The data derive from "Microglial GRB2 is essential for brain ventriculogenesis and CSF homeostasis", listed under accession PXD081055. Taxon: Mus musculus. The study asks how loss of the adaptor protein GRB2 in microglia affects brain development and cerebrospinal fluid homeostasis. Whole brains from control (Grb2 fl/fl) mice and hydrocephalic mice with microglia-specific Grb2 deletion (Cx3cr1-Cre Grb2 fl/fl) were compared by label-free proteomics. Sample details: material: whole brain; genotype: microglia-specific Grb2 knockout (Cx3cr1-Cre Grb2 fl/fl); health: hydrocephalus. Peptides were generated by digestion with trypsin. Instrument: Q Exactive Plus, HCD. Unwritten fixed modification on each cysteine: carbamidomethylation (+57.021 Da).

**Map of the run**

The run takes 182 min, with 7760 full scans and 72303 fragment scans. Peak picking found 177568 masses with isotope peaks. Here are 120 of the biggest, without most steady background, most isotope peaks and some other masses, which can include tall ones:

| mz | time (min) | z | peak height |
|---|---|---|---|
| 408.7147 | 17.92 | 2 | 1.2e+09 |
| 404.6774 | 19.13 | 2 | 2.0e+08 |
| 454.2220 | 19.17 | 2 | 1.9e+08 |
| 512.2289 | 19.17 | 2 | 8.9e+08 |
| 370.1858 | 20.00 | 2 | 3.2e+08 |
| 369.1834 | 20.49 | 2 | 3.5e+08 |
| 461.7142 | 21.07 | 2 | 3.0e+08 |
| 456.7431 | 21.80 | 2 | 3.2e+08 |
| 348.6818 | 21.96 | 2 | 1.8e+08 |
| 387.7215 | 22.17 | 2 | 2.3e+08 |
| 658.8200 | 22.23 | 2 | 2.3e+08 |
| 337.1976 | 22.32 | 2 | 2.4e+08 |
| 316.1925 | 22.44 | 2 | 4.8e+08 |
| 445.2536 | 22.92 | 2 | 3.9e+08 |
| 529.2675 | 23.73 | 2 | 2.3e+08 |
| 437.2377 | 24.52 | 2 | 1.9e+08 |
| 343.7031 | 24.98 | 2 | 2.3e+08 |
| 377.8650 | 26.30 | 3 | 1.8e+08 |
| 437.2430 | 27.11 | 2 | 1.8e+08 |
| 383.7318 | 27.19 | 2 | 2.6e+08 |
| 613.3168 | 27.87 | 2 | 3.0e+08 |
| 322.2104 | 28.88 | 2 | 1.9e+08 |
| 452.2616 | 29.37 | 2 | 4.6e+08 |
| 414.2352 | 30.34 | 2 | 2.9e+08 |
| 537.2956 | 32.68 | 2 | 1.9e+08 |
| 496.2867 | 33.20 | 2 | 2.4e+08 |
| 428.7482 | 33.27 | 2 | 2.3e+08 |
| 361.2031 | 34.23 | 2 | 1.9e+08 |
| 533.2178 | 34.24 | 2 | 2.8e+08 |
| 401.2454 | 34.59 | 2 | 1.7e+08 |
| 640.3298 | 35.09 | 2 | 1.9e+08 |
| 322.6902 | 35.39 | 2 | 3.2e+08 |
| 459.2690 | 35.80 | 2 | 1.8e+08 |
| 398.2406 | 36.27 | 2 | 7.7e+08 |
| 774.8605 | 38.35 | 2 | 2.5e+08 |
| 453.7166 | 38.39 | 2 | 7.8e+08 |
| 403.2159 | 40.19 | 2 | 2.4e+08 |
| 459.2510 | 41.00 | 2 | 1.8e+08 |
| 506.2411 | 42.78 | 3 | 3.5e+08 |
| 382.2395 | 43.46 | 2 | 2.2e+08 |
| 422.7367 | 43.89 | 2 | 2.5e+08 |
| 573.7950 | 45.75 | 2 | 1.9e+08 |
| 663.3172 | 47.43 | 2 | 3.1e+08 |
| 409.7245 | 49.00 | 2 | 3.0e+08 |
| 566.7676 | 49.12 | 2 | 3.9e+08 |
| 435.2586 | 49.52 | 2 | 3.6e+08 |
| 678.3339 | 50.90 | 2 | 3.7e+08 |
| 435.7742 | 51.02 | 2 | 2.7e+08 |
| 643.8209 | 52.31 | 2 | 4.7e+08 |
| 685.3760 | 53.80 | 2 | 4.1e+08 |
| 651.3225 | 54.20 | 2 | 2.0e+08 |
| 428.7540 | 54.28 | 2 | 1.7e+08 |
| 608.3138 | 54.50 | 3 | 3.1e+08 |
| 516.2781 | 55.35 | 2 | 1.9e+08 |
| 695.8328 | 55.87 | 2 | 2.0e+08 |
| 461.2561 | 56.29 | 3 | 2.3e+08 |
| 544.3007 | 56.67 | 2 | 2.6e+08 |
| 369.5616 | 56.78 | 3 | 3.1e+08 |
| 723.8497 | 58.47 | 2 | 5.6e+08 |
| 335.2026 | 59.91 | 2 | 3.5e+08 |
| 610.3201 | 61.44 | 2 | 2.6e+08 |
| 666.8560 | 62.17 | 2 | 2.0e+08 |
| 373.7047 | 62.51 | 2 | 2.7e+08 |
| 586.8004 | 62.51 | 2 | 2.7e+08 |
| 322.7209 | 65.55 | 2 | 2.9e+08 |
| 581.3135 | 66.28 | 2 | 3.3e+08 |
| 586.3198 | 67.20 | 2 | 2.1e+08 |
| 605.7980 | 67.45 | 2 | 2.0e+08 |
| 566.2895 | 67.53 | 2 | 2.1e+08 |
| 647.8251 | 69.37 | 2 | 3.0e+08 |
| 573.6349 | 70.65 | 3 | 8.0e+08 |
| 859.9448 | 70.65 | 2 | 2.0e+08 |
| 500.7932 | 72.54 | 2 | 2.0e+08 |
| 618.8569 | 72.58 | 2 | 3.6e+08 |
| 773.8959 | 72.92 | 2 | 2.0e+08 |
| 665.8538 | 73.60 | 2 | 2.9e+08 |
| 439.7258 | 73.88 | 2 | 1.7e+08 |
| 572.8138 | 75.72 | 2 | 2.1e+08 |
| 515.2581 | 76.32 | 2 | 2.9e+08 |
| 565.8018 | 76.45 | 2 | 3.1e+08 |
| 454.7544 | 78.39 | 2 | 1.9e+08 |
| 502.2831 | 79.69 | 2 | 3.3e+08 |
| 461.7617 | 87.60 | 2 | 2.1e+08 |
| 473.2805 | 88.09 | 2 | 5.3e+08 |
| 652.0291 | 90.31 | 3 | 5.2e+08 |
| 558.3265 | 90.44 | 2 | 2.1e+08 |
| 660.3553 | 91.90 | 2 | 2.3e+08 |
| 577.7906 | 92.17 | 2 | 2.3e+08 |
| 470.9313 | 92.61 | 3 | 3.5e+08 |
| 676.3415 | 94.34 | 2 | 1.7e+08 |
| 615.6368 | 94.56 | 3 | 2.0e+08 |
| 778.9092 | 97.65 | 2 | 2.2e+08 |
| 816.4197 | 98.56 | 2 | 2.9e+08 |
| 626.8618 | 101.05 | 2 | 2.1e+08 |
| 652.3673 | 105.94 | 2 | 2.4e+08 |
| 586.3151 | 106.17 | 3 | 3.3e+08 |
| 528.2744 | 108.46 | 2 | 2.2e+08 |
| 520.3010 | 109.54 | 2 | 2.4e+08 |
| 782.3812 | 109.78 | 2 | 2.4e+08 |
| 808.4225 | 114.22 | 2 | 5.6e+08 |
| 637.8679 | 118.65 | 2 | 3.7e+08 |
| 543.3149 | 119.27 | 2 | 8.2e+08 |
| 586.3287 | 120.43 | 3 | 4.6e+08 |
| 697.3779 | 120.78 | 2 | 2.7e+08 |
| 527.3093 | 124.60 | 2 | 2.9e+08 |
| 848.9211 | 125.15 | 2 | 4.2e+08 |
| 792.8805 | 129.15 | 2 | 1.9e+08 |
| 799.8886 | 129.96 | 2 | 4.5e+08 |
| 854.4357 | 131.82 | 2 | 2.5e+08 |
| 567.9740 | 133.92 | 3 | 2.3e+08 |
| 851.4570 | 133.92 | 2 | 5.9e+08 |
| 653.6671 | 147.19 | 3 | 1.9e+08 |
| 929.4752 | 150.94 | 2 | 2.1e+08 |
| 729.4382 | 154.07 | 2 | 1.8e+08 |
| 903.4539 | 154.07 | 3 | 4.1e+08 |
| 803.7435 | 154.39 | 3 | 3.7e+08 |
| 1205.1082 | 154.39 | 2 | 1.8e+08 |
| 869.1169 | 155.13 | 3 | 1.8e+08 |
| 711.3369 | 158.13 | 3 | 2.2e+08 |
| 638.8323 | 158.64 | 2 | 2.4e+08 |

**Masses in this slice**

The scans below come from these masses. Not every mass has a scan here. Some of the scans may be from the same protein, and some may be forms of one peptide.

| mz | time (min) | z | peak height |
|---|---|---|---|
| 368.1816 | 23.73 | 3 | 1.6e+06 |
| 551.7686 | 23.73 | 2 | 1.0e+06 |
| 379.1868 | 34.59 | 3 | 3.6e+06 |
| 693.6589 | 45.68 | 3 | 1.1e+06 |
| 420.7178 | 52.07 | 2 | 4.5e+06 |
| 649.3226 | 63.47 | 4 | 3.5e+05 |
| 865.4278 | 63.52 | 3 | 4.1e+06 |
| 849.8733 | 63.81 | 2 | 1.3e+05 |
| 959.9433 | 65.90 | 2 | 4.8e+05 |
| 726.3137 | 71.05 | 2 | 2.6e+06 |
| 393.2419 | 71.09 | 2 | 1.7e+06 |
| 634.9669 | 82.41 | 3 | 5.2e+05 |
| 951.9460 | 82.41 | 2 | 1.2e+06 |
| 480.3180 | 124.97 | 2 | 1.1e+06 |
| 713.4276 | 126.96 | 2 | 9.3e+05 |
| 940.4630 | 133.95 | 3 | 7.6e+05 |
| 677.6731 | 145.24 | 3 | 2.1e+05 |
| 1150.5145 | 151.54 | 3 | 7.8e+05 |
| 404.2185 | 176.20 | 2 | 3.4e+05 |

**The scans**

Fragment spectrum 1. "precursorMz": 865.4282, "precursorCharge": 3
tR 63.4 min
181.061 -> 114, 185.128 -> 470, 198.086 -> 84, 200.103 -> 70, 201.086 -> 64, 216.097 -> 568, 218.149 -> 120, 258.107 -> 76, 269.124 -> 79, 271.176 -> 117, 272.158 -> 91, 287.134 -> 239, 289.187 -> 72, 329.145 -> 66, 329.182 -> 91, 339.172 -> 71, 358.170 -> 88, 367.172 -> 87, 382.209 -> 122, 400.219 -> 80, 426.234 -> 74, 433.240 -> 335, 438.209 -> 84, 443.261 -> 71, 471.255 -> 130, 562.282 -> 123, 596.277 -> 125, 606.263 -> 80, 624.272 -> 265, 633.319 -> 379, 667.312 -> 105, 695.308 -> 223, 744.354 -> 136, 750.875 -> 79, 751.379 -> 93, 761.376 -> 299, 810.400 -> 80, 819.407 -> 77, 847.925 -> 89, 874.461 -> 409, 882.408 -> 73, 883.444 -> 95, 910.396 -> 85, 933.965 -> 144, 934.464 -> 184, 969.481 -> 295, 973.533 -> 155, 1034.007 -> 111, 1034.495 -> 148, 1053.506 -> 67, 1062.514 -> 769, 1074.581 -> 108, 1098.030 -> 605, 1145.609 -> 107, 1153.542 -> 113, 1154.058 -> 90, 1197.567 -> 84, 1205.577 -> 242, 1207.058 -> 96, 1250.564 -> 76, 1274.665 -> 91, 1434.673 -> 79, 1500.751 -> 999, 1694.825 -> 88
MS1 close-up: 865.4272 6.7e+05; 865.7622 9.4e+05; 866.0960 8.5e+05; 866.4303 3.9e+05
Ions assigned: 185.128 b(2), 198.086 int(SQ-H2O), 200.103 int(QA), 201.086 int(EA), 216.097 int(SQ), 218.149 y(2), 258.107 int(AGE), 269.124 int(SQA-H2O), 272.158 b(3), 287.134 int(SQA), 329.145 int(QAE), 329.182 y(3)-NH3, 367.172 int(TAGH), 382.209 b(4)-H2O, 400.219 b(4), 433.240 y(4), 443.261 a(5), 471.255 b(5), 562.282 y(5), 633.319 y(6), 744.354 y(7)-NH3, 750.875 y(14)^2, 751.379 y(14)^2 13C, 761.376 y(7), 810.400 y(15)-H2O^2, 819.407 y(15)^2, 847.925 y(16)^2, 874.461 y(8), 883.444 y(17)^2, 933.965 y(18)^2, 934.464 y(18)^2 13C, 969.481 y(19)^2, 973.533 y(9), 1034.007 y(20)^2, 1053.506 y(21)-H2O^2, 1062.514 y(21)^2, 1074.581 y(10), 1098.030 y(22)^2, 1145.609 y(11), 1153.542 y(23)-NH3^2, 1205.577 y(24)^2, 1274.665 y(12), 1500.751 y(14), 1694.825 y(16)
Best hit: ALSQAGEATAGHPEEATVIQAESQAK
P(correct): 99%
From: A-kinase anchor protein 5 (Akap5, D3YVF0)

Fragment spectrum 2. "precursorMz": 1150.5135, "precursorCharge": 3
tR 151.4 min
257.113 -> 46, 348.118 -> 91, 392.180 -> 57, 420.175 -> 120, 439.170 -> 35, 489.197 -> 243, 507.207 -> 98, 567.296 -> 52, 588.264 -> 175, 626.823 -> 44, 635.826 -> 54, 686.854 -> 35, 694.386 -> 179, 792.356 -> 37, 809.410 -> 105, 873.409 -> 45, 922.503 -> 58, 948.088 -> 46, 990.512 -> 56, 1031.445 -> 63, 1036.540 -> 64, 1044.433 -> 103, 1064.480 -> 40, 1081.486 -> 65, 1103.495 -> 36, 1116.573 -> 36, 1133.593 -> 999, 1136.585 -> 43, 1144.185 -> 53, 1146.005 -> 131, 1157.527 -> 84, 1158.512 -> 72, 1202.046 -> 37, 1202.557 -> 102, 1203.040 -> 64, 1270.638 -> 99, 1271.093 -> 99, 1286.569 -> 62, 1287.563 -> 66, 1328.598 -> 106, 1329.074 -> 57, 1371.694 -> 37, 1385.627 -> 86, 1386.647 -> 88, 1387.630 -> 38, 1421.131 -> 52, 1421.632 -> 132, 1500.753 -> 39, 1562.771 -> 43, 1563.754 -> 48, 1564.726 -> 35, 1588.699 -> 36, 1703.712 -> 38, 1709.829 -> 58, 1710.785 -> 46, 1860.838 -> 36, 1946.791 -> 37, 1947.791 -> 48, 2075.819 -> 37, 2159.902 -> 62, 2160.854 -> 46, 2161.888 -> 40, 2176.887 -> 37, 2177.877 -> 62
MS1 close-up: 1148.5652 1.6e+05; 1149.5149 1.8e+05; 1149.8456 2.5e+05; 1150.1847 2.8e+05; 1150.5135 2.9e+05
Ions assigned: 873.409 b(16)^2, 1031.445 b(19)^2, 1103.495 b(10)-H2O, 1158.512 y(9)-H2O
Best hit: M[+15.9949]TLRSSEQATVADHN[+0.9840]SNDSVLQECNVENQR
P(correct): 10%
Also possible: GFHM[+15.9949]ECCDPPLTRMPKGMWICQICRPR (10%); M[+15.9949]TLRSSEQATVADHNSN[+0.9840]DSVLQECNVENQR (10%)
From: Probable JmjC domain-containing histone demethylation protein 2C (Jmjd1c, Q69ZK6), if the peptide is right

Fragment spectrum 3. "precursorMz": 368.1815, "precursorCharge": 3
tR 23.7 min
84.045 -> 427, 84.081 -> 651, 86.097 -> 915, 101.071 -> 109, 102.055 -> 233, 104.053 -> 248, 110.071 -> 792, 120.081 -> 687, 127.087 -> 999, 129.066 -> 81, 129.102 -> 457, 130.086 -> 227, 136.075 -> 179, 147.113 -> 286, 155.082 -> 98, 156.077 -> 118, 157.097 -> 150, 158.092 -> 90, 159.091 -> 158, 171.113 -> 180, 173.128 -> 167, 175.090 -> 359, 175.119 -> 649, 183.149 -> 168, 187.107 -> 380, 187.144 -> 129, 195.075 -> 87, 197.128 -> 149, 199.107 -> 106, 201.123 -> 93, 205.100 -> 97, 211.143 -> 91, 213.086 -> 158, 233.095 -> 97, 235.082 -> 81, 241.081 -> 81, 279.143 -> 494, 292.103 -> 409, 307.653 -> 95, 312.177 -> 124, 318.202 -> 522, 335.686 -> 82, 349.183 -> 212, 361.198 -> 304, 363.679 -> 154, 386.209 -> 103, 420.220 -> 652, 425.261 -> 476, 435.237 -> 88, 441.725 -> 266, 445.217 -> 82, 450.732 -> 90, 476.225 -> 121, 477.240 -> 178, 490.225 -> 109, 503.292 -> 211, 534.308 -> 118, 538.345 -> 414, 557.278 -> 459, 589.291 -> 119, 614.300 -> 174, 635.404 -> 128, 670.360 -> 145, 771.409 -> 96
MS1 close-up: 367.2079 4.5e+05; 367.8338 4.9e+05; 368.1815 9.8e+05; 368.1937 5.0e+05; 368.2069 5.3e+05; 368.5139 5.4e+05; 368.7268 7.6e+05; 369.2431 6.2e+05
Ions assigned: 84.045 immonium E-H2O, 86.097 immonium L/I, 102.055 immonium E, 104.053 immonium M, 110.071 immonium H, 158.092 y(1)-NH3, 175.090 a(2), 175.119 y(1), 279.143 y(5)^2, 335.686 y(6)^2, 349.183 y(3), 386.209 y(7)^2, 420.220 y(4), 441.725 y(8)-H2O^2, 450.732 y(8)^2, 557.278 y(5), 670.360 y(6), 771.409 y(7)
Best hit: AMETLHASSR
P(correct): 99%
From: Gamma-aminobutyric acid type B receptor subunit 2 (Gabbr2, Q80T41)

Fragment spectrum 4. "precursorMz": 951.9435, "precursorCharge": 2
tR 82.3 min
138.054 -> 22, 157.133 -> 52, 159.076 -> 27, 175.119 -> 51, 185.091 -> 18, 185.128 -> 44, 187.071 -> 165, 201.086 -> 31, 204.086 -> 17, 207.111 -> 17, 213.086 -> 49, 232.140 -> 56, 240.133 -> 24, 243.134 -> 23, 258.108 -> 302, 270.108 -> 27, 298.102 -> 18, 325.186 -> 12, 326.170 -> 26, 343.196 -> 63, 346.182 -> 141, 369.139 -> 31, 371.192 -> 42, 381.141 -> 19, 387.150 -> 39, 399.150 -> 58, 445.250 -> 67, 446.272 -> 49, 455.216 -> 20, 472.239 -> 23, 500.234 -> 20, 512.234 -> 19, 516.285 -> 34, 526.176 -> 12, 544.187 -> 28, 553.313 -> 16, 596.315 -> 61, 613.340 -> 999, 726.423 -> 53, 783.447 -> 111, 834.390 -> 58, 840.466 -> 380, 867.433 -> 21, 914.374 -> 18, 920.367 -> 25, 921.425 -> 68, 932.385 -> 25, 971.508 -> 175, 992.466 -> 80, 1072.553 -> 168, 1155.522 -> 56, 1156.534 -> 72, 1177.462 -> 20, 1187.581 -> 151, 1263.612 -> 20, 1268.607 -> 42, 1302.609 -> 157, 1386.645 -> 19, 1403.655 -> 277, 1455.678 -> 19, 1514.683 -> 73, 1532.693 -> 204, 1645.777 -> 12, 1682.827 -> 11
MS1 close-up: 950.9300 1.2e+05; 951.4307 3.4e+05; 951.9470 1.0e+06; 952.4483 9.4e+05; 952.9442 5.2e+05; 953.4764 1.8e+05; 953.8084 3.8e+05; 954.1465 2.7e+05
Ions assigned: 157.133 int(AI-CO), 159.076 a(2), 175.119 y(1), 185.128 int(AI), 187.071 b(2), 201.086 int(EA), 232.140 y(2), 243.134 int(IE), 258.108 b(3), 325.186 int(GGIP), 343.196 a(4), 346.182 y(3), 371.192 b(4), 445.250 y(4), 472.239 a(5), 500.234 b(5), 516.285 y(5), 596.315 y(6)-NH3, 613.340 y(6), 726.423 y(7), 783.447 y(8), 840.466 y(9), 914.374 b(9)-H2O, 932.385 b(9), 971.508 y(10), 1072.553 y(11), 1177.462 b(12), 1187.581 y(12), 1302.609 y(13), 1403.655 y(14), 1514.683 y(15)-H2O, 1532.693 y(15), 1645.777 y(16)
Best hit: GEAIETDDTMGGIPAVNGR
P(correct): 99%
From: Phosphatidylinositol 4-phosphate 5-kinase type-1 gamma (Pip5k1c, O70161)

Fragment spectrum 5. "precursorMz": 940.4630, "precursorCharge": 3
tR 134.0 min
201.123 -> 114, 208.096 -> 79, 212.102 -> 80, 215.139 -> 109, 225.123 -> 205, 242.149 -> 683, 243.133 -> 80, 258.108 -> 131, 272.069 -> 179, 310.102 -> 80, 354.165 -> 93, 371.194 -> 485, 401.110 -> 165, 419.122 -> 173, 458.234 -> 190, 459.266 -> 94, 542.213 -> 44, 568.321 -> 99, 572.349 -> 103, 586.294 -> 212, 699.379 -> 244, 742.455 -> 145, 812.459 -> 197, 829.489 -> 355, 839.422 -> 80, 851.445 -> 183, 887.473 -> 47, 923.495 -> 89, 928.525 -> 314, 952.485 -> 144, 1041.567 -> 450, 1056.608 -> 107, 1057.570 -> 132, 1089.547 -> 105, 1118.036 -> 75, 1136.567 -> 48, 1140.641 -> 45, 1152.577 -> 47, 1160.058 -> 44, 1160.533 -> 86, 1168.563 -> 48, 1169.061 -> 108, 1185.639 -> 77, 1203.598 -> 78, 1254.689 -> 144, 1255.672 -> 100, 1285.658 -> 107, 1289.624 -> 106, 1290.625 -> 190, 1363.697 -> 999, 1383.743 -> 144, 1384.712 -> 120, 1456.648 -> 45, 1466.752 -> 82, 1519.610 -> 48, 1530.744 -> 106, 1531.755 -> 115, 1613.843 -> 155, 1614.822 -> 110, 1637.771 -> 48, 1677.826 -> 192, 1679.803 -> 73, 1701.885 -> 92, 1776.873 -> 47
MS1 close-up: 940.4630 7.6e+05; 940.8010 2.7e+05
Ions assigned: 201.123 int(VT), 215.139 int(LT), 225.123 b(2)-NH3, 242.149 b(2), 243.133 int(EL), 258.108 int(QE), 354.165 b(3)-NH3, 371.194 b(3), 458.234 y(4), 586.294 y(5), 699.379 y(6), 812.459 y(7), 839.422 y(14)^2, 923.495 y(8)-NH3, 1041.567 y(9), 1089.547 y(19)^2, 1118.036 y(20)^2, 1136.567 y(21)-CH4SO^2, 1140.641 y(10), 1160.058 y(21)-NH3^2, 1168.563 y(21)^2, 1169.061 y(21)^2 13C, 1254.689 y(11), 1289.624 b(12), 1383.743 y(12), 1466.752 y(13)-CH4SO, 1530.744 y(13), 1531.755 y(13) 13C, 1677.826 y(14), 1776.873 y(15)
Best hit: LQELTGSEGQVFM[+15.9949]ENVTQLLQSSHK
P(correct): 90%
From: Anamorsin (Ciapin1, Q8WTY4)

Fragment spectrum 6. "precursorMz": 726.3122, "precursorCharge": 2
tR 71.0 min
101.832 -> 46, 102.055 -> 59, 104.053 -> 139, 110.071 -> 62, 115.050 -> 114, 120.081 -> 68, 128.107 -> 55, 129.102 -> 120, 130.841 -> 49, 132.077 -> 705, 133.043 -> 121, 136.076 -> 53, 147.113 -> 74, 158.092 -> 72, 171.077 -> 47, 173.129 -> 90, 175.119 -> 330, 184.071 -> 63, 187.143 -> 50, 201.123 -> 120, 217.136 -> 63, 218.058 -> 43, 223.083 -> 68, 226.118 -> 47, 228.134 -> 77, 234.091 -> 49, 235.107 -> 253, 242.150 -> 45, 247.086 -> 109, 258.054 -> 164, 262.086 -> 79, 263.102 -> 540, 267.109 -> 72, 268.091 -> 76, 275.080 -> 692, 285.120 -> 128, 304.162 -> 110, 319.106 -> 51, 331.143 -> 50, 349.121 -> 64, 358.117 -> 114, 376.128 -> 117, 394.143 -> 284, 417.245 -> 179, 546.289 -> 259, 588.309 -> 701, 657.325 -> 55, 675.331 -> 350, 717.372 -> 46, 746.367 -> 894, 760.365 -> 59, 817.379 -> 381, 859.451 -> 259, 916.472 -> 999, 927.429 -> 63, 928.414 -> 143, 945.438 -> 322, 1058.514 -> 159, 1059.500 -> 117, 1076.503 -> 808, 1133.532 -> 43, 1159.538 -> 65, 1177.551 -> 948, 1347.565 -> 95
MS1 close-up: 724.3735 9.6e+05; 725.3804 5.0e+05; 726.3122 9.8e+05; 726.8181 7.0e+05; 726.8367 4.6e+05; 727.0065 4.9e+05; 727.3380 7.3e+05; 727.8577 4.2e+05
Ions assigned: 102.055 immonium E, 133.043 immonium C(cam), 158.092 y(1)-NH3, 175.119 y(1), 218.058 int(CG), 234.091 int(CT-CO), 242.150 int(GLA), 247.086 a(2), 258.054 b(2)-NH3, 262.086 int(CT), 275.080 b(2), 304.162 y(2), 319.106 int(TCG), 331.143 int(CGL), 358.117 b(3)-H2O, 376.128 b(3), 417.245 y(3), 546.289 y(4), 657.325 y(5)-H2O, 675.331 y(5), 746.367 y(6), 859.451 y(7), 916.472 y(8), 1076.503 y(9), 1159.538 y(10)-H2O, 1177.551 y(10)
Best hit: NCTCGLAEELER
P(correct): 90%
From: Anamorsin (Ciapin1, Q8WTY4)

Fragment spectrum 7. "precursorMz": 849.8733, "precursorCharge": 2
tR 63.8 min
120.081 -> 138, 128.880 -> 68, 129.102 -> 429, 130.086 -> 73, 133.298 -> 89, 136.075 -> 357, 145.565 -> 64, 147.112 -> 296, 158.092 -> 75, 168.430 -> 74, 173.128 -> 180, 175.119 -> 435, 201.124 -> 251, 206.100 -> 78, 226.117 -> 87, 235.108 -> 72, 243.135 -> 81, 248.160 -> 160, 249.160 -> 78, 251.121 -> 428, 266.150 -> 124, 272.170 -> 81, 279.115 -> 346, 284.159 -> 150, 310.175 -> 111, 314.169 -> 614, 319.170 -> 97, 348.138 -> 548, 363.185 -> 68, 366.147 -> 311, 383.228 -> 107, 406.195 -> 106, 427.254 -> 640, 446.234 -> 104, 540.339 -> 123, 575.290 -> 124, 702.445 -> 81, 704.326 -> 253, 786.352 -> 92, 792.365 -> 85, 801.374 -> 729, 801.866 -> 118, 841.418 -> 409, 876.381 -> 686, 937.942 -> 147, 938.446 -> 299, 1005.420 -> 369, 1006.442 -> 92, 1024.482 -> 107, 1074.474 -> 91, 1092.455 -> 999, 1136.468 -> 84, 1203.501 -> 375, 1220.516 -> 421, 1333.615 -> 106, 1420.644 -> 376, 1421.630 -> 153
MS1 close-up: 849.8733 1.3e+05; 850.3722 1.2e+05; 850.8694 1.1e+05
Ions assigned: 120.081 immonium F, 158.092 y(1)-NH3, 173.128 int(SL-CO), 175.119 y(1), 201.124 int(SL), 235.108 int(FS), 251.121 a(2), 279.115 b(2), 319.170 y(3), 348.138 b(3)-H2O, 366.147 b(3), 575.290 y(5), 704.326 y(6), 876.381 y(8), 1005.420 y(9), 1092.455 y(10), 1203.501 y(11)-NH3, 1220.516 y(11), 1333.615 y(12), 1420.644 y(13)
Best hit: MFSLQSEGDEQQGSR
P(correct): 99%
From: F-box only protein 4 (Fbxo4, Q8CHQ0)

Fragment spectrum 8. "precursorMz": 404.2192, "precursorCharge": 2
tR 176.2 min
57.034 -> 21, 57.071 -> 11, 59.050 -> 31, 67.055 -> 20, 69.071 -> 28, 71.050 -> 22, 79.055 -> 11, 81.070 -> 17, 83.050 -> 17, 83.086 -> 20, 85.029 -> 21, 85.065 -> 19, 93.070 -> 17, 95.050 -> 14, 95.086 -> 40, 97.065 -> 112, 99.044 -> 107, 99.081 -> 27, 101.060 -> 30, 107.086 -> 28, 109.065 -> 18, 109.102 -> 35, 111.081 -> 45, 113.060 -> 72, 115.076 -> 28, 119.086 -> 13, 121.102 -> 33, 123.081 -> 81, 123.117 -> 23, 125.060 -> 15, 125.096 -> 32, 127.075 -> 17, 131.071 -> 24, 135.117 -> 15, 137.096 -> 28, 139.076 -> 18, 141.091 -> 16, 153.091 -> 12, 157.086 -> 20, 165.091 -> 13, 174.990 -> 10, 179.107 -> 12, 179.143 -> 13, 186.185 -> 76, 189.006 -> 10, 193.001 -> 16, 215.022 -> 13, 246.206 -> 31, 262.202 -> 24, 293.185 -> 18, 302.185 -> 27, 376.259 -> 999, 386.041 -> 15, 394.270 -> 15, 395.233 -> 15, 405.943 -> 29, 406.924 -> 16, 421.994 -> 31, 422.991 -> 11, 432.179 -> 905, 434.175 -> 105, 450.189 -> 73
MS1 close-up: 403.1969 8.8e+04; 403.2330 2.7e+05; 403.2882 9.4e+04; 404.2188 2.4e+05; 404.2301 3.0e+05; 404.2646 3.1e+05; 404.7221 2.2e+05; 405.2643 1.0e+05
Ions assigned: nothing assigned
Best hit: none found

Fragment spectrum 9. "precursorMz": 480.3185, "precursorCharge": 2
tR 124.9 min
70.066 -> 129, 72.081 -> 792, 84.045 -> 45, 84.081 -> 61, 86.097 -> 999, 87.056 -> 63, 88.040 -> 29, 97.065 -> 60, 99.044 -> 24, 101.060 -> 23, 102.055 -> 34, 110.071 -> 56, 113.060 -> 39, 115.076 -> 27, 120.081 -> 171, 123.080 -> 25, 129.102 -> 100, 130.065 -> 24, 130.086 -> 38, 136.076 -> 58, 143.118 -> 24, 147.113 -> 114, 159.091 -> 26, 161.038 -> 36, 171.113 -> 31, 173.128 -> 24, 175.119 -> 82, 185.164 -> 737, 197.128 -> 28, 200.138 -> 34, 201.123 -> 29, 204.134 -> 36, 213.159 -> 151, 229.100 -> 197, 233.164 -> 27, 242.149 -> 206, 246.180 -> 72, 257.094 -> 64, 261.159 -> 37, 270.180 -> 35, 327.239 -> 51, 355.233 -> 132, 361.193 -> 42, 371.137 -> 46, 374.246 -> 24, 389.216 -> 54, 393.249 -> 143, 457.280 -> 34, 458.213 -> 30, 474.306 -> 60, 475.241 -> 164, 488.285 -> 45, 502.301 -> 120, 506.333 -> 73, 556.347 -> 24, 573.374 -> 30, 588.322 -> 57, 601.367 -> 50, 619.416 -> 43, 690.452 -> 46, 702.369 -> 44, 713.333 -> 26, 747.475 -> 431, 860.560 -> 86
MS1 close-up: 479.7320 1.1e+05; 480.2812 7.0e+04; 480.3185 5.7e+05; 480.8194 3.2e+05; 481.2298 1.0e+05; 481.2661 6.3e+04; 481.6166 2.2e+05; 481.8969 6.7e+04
Ions assigned: 72.081 immonium V, 84.081 immonium K-NH3, 86.097 immonium L/I, 120.081 immonium F, 129.102 y(1)-H2O, 130.086 y(1)-NH3, 143.118 int(LG-CO), 147.113 y(1), 171.113 int(LG), 185.164 a(2), 213.159 b(2), 233.164 int(LF-CO), 242.149 int(LGA), 246.180 y(2), 261.159 int(LF), 270.180 b(3), 355.233 int(LGAL), 374.246 int(LLF), 393.249 y(3), 506.333 y(4), 619.416 y(5), 690.452 y(6), 747.475 y(7), 860.560 y(8)
Best hit: VLGALLFVK
P(correct): 99%
From: Trafficking protein particle complex subunit 5 (Trappc5, Q9CQA1)

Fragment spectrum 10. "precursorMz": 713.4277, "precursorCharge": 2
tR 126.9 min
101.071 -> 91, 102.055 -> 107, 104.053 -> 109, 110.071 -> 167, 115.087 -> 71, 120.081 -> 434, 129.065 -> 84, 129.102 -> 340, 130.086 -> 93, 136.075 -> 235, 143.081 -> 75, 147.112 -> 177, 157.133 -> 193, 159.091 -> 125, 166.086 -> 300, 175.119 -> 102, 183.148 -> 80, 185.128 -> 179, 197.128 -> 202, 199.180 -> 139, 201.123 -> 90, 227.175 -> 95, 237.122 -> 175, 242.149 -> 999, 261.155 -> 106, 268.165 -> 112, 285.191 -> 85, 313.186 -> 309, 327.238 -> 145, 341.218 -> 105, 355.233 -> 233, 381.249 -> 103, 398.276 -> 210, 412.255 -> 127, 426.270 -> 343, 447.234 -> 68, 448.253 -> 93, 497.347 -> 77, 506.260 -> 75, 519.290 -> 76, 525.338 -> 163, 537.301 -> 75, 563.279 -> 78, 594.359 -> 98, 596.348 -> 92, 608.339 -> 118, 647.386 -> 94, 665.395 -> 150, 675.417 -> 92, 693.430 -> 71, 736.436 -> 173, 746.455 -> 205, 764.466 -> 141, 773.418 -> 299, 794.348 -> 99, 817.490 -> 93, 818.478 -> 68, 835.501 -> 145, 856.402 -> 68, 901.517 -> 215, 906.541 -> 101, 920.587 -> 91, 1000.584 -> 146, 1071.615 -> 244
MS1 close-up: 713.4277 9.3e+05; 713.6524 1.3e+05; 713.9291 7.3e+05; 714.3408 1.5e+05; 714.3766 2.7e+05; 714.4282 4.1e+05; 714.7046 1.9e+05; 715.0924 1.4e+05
Ions assigned: 101.071 a(2), 120.081 immonium F, 129.065 b(2), 166.086 y(1), 237.122 y(2), 242.149 b(3), 268.165 int(PLG), 327.238 a(4), 355.233 b(4), 398.276 a(5), 426.270 b(5), 497.347 a(6), 506.260 y(5), 525.338 b(6), 537.301 int(PLGPTA), 563.279 y(6), 773.418 y(8), 901.517 y(9), 920.587 b(10), 1000.584 y(10), 1071.615 y(11)
Best hit: GALLAVKPLGPTAAF
P(correct): 99%
From: Phosphatidylinositol 4-phosphate 5-kinase type-1 gamma (Pip5k1c, O70161)

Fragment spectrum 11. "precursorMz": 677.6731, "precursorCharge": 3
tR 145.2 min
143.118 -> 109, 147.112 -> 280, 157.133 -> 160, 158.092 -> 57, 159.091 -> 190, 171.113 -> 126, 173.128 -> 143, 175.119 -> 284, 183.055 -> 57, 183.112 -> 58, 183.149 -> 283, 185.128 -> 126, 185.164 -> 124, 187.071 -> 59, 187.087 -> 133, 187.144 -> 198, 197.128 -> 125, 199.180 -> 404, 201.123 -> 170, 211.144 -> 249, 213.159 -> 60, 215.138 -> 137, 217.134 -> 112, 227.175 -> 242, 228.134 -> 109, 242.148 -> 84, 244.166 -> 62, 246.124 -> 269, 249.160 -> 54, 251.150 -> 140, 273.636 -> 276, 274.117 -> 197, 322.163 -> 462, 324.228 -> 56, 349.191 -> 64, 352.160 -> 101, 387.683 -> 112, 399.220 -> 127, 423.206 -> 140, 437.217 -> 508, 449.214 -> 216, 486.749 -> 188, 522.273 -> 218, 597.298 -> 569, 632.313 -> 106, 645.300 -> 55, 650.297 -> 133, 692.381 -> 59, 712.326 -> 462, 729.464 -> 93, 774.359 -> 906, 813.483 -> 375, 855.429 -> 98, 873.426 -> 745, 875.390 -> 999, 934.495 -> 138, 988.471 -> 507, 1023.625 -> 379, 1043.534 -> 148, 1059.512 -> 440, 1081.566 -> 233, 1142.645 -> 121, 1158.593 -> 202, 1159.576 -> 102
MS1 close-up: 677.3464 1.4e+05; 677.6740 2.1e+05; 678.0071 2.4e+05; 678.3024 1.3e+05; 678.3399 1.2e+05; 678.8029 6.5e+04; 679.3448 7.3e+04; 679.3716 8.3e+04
Ions assigned: 143.118 int(VA-CO), 157.133 int(AL-CO), 158.092 y(1)-NH3, 171.113 int(VA), 175.119 y(1), 185.128 int(AL), 273.636 b(5)^2, 322.163 b(6)^2, 352.160 b(3), 387.683 b(7)^2, 423.206 int(PPPM), 437.217 b(8)^2, 449.214 b(4), 486.749 b(9)^2, 522.273 b(10)^2, 597.298 y(5), 712.326 y(6), 774.359 b(7), 873.426 b(8), 875.390 y(7), 988.471 y(8), 1043.534 b(10), 1059.512 y(9)
Best hit: HVDPPPMVVALYDYTASR
P(correct): 99%
From: Jouberin (Ahi1, Q8K3E5)

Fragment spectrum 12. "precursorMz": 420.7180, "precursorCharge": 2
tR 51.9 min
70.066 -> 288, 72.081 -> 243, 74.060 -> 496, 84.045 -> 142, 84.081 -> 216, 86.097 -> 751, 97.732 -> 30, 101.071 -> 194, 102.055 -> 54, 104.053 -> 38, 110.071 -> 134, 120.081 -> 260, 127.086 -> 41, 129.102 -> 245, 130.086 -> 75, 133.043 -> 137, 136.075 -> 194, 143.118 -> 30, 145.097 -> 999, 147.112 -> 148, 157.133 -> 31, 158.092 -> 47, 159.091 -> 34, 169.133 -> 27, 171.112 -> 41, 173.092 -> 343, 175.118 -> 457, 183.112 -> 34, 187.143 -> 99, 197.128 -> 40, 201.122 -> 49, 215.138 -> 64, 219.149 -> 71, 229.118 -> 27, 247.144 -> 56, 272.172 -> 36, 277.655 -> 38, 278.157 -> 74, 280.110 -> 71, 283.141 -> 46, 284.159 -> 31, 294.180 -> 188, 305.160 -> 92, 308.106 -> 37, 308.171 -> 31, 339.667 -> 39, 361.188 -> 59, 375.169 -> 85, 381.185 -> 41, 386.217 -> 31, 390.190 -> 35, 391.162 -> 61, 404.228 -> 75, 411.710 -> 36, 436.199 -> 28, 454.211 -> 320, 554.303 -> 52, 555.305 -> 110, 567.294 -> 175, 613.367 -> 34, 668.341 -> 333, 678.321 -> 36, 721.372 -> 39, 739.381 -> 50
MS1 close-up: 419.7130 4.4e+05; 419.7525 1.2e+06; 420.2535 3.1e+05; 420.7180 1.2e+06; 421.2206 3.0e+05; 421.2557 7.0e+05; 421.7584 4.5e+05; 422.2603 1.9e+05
Ions assigned: 74.060 a(1), 84.081 immonium K-NH3, 86.097 immonium L/I, 120.081 immonium F, 129.102 y(1)-H2O, 130.086 y(1)-NH3, 133.043 immonium C(cam), 145.097 a(2), 147.112 y(1), 173.092 b(2), 187.143 int(TL-CO), 197.128 int(TL-H2O), 215.138 int(TL), 280.110 int(CF-CO), 294.180 y(2), 308.106 int(CF), 361.188 y(6)-H2O^2, 375.169 int(TLC), 411.710 precursor-H2O^2, 436.199 y(3)-H2O, 454.211 y(3), 567.294 y(4), 668.341 y(5), 721.372 y(6)-H2O, 739.381 y(6)
Best hit: TATLCFK
P(correct): 99%
From: A-kinase anchor protein 5 (Akap5, D3YVF0)

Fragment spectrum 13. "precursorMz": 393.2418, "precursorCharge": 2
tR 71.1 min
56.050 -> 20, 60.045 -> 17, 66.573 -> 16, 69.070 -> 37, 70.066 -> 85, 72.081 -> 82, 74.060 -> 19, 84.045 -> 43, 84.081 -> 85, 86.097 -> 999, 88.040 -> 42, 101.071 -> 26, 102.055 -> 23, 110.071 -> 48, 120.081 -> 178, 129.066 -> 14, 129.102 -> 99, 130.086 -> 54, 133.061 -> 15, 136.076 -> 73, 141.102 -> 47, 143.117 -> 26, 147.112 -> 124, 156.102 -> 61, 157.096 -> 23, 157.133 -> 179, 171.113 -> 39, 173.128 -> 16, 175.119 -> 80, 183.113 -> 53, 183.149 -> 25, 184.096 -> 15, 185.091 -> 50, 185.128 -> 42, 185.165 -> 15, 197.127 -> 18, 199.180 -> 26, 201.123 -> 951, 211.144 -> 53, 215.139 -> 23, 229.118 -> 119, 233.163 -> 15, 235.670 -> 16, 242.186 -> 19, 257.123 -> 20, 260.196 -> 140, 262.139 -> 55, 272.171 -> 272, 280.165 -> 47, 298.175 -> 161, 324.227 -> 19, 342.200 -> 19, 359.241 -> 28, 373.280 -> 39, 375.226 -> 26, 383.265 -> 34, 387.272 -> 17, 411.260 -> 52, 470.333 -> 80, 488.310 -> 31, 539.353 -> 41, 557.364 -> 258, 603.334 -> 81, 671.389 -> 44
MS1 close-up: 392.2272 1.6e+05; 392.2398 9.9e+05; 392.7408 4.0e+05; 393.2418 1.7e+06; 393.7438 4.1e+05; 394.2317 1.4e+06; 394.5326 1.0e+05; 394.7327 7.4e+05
Ions assigned: 60.045 immonium S, 70.066 immonium P, 84.081 immonium K-NH3, 86.097 immonium L/I, 88.040 a(1), 129.102 y(1)-H2O, 130.086 y(1)-NH3, 147.112 y(1), 157.096 int(SP-CO), 183.149 int(PL-CO), 185.091 int(SP), 201.123 a(2), 211.144 int(PL), 229.118 b(2), 235.670 y(4)^2, 242.186 y(2)-H2O, 260.196 y(2), 280.165 int(ISP-H2O), 298.175 int(ISP), 324.227 int(PLL), 373.280 y(3), 411.260 int(ISPL), 470.333 y(4), 539.353 y(5)-H2O, 557.364 y(5)
Best hit: DISPLLK
P(correct): 85%

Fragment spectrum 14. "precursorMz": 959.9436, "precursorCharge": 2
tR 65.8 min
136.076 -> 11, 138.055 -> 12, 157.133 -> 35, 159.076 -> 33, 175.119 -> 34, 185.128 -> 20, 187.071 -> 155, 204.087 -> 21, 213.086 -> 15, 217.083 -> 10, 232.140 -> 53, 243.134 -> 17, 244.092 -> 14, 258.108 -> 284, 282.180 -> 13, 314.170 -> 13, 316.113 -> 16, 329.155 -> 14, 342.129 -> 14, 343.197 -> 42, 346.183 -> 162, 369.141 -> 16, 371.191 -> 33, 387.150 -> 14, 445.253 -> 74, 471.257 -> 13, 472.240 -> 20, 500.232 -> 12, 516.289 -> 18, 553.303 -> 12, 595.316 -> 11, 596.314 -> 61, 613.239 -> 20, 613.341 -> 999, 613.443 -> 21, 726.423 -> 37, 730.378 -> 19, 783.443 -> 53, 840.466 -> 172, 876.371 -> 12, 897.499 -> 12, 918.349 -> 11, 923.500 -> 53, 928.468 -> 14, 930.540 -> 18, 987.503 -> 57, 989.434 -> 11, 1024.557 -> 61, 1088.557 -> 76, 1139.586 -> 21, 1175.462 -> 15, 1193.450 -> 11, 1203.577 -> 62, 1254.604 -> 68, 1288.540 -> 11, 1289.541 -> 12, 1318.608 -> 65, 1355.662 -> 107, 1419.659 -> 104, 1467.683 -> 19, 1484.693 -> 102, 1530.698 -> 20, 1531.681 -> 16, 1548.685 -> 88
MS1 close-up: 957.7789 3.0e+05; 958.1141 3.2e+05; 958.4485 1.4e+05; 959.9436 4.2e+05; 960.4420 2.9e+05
Against scan 4, this peptide measures about 16.00 Da heavier. The peaks in common include scan 4's y(2), y(3), y(4), y(5), y(6), y(7), y(8) and y(9). Moved by the same mass: scan 4's b(12) to 1193.450, y(10) to 987.503, y(11) to 1088.557, y(12) to 1203.577, y(13) to 1318.608.
Ions assigned: 157.133 int(AI-CO), 159.076 a(2), 175.119 y(1), 185.128 int(AI), 187.071 b(2), 217.083 int(TD), 232.140 y(2), 243.134 int(IE), 258.108 b(3), 282.180 int(IPA), 314.170 int(EAI), 329.155 y(3)-NH3, 343.197 a(4), 346.183 y(3), 371.191 b(4), 445.253 y(4), 472.240 a(5), 500.232 b(5), 516.289 y(5), 596.314 y(6)-NH3, 613.341 y(6), 726.423 y(7), 783.443 y(8), 840.466 y(9), 923.500 y(10)-CH4SO, 987.503 y(10), 1024.557 y(11)-CH4SO, 1088.557 y(11), 1139.586 y(12)-CH4SO, 1175.462 b(12)-H2O, 1193.450 b(12), 1203.577 y(12), 1254.604 y(13)-CH4SO, 1288.540 b(13)-H2O, 1289.541 b(13)-H2O 13C, 1318.608 y(13), 1355.662 y(14)-CH4SO, 1419.659 y(14), 1484.693 y(15)-CH4SO, 1530.698 y(15)-H2O, 1531.681 y(15)-NH3, 1548.685 y(15)
Best hit: GEAIETDDTM[+15.9949]GGIPAVNGR
P(correct): 99%
From: Phosphatidylinositol 4-phosphate 5-kinase type-1 gamma (Pip5k1c, O70161)

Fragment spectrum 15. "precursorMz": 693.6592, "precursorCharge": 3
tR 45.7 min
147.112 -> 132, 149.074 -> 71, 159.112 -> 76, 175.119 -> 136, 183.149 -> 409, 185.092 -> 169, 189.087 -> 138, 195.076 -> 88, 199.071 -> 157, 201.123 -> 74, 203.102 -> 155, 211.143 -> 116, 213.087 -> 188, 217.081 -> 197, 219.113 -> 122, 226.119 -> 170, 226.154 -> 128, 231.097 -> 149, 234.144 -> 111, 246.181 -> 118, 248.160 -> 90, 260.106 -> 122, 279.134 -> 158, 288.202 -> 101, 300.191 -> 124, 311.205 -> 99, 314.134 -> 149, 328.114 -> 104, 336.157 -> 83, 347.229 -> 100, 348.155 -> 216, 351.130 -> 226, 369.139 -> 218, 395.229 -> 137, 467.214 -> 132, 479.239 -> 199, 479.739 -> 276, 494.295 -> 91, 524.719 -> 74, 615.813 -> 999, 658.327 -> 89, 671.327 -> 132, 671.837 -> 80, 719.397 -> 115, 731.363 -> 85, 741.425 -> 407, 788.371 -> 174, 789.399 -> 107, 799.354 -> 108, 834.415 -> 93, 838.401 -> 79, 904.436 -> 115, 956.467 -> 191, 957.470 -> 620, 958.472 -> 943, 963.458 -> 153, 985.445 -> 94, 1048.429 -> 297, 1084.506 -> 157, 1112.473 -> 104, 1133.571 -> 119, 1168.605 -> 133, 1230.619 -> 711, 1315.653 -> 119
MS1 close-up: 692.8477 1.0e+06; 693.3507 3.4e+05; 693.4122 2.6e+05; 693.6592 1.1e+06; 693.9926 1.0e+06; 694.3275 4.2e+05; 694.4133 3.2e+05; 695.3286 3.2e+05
Ions assigned: 147.112 y(1), 203.102 a(2), 213.087 b(2)-H2O, 231.097 b(2), 246.181 y(2), 615.813 y(11)^2, 671.327 y(12)-H2O^2, 719.397 y(6), 788.371 y(14)^2, 834.415 y(7), 963.458 y(8), 1133.571 y(10), 1230.619 y(11)
Best hit: ETSSVDTEPGLEDSKEEVK
P(correct): 99%
From: Jouberin (Ahi1, Q8K3E5)

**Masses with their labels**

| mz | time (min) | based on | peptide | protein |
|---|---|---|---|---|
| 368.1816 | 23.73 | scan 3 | AMETLHASSR | Gabbr2 |
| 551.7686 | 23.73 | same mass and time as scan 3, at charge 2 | AMETLHASSR | Gabbr2 |
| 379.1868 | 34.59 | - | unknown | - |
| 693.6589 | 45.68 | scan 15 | ETSSVDTEPGLEDSKEEVK | Ahi1 |
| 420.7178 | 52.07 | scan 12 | TATLCFK | Akap5 |
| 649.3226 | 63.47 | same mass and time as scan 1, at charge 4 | ALSQAGEATAGHPEEATVIQAESQAK | Akap5 |
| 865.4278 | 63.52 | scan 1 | ALSQAGEATAGHPEEATVIQAESQAK | Akap5 |
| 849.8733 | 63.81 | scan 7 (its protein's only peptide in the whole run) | MFSLQSEGDEQQGSR | Fbxo4 (rests on one peptide) |
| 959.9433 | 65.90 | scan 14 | GEAIETDDTM[+15.9949]GGIPAVNGR | Pip5k1c |
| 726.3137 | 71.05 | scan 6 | NCTCGLAEELER | Ciapin1 |
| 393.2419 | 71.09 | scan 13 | DISPLLK | - |
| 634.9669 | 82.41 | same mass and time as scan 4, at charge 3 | GEAIETDDTMGGIPAVNGR | Pip5k1c |
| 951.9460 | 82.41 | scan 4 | GEAIETDDTMGGIPAVNGR | Pip5k1c |
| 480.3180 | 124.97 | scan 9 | VLGALLFVK | Trappc5 |
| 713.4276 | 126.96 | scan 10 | GALLAVKPLGPTAAF | Pip5k1c |
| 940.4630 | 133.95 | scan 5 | LQELTGSEGQVFM[+15.9949]ENVTQLLQSSHK | Ciapin1 |
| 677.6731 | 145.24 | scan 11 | HVDPPPMVVALYDYTASR | Ahi1 |
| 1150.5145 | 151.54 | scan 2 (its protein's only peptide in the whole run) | M[+15.9949]TLRSSEQATVADHN[+0.9840]SNDSVLQECNVENQR (only a guess) | Jmjd1c, if the peptide is right (rests on one peptide) |
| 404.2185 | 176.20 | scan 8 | unknown | - |

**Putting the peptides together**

- Scans 1 and 12: 2 peptides of A-kinase anchor protein 5 (Akap5, D3YVF0). These scans cover residues 32-38 and 319-344 of its 745 residues.
- Scans 4, 10 and 14: 2 peptides of Phosphatidylinositol 4-phosphate 5-kinase type-1 gamma (Pip5k1c, O70161). These scans cover residues 368-386 and 460-474 of its 661 residues.
- Scans 5 and 6: 2 peptides of Anamorsin (Ciapin1, Q8WTY4). These scans cover residues 32-56 and 246-257 of its 309 residues.
- Scans 11 and 15: 2 peptides of Jouberin (Ahi1, Q8K3E5). These scans cover residues 418-436 and 900-917 of its 1047 residues.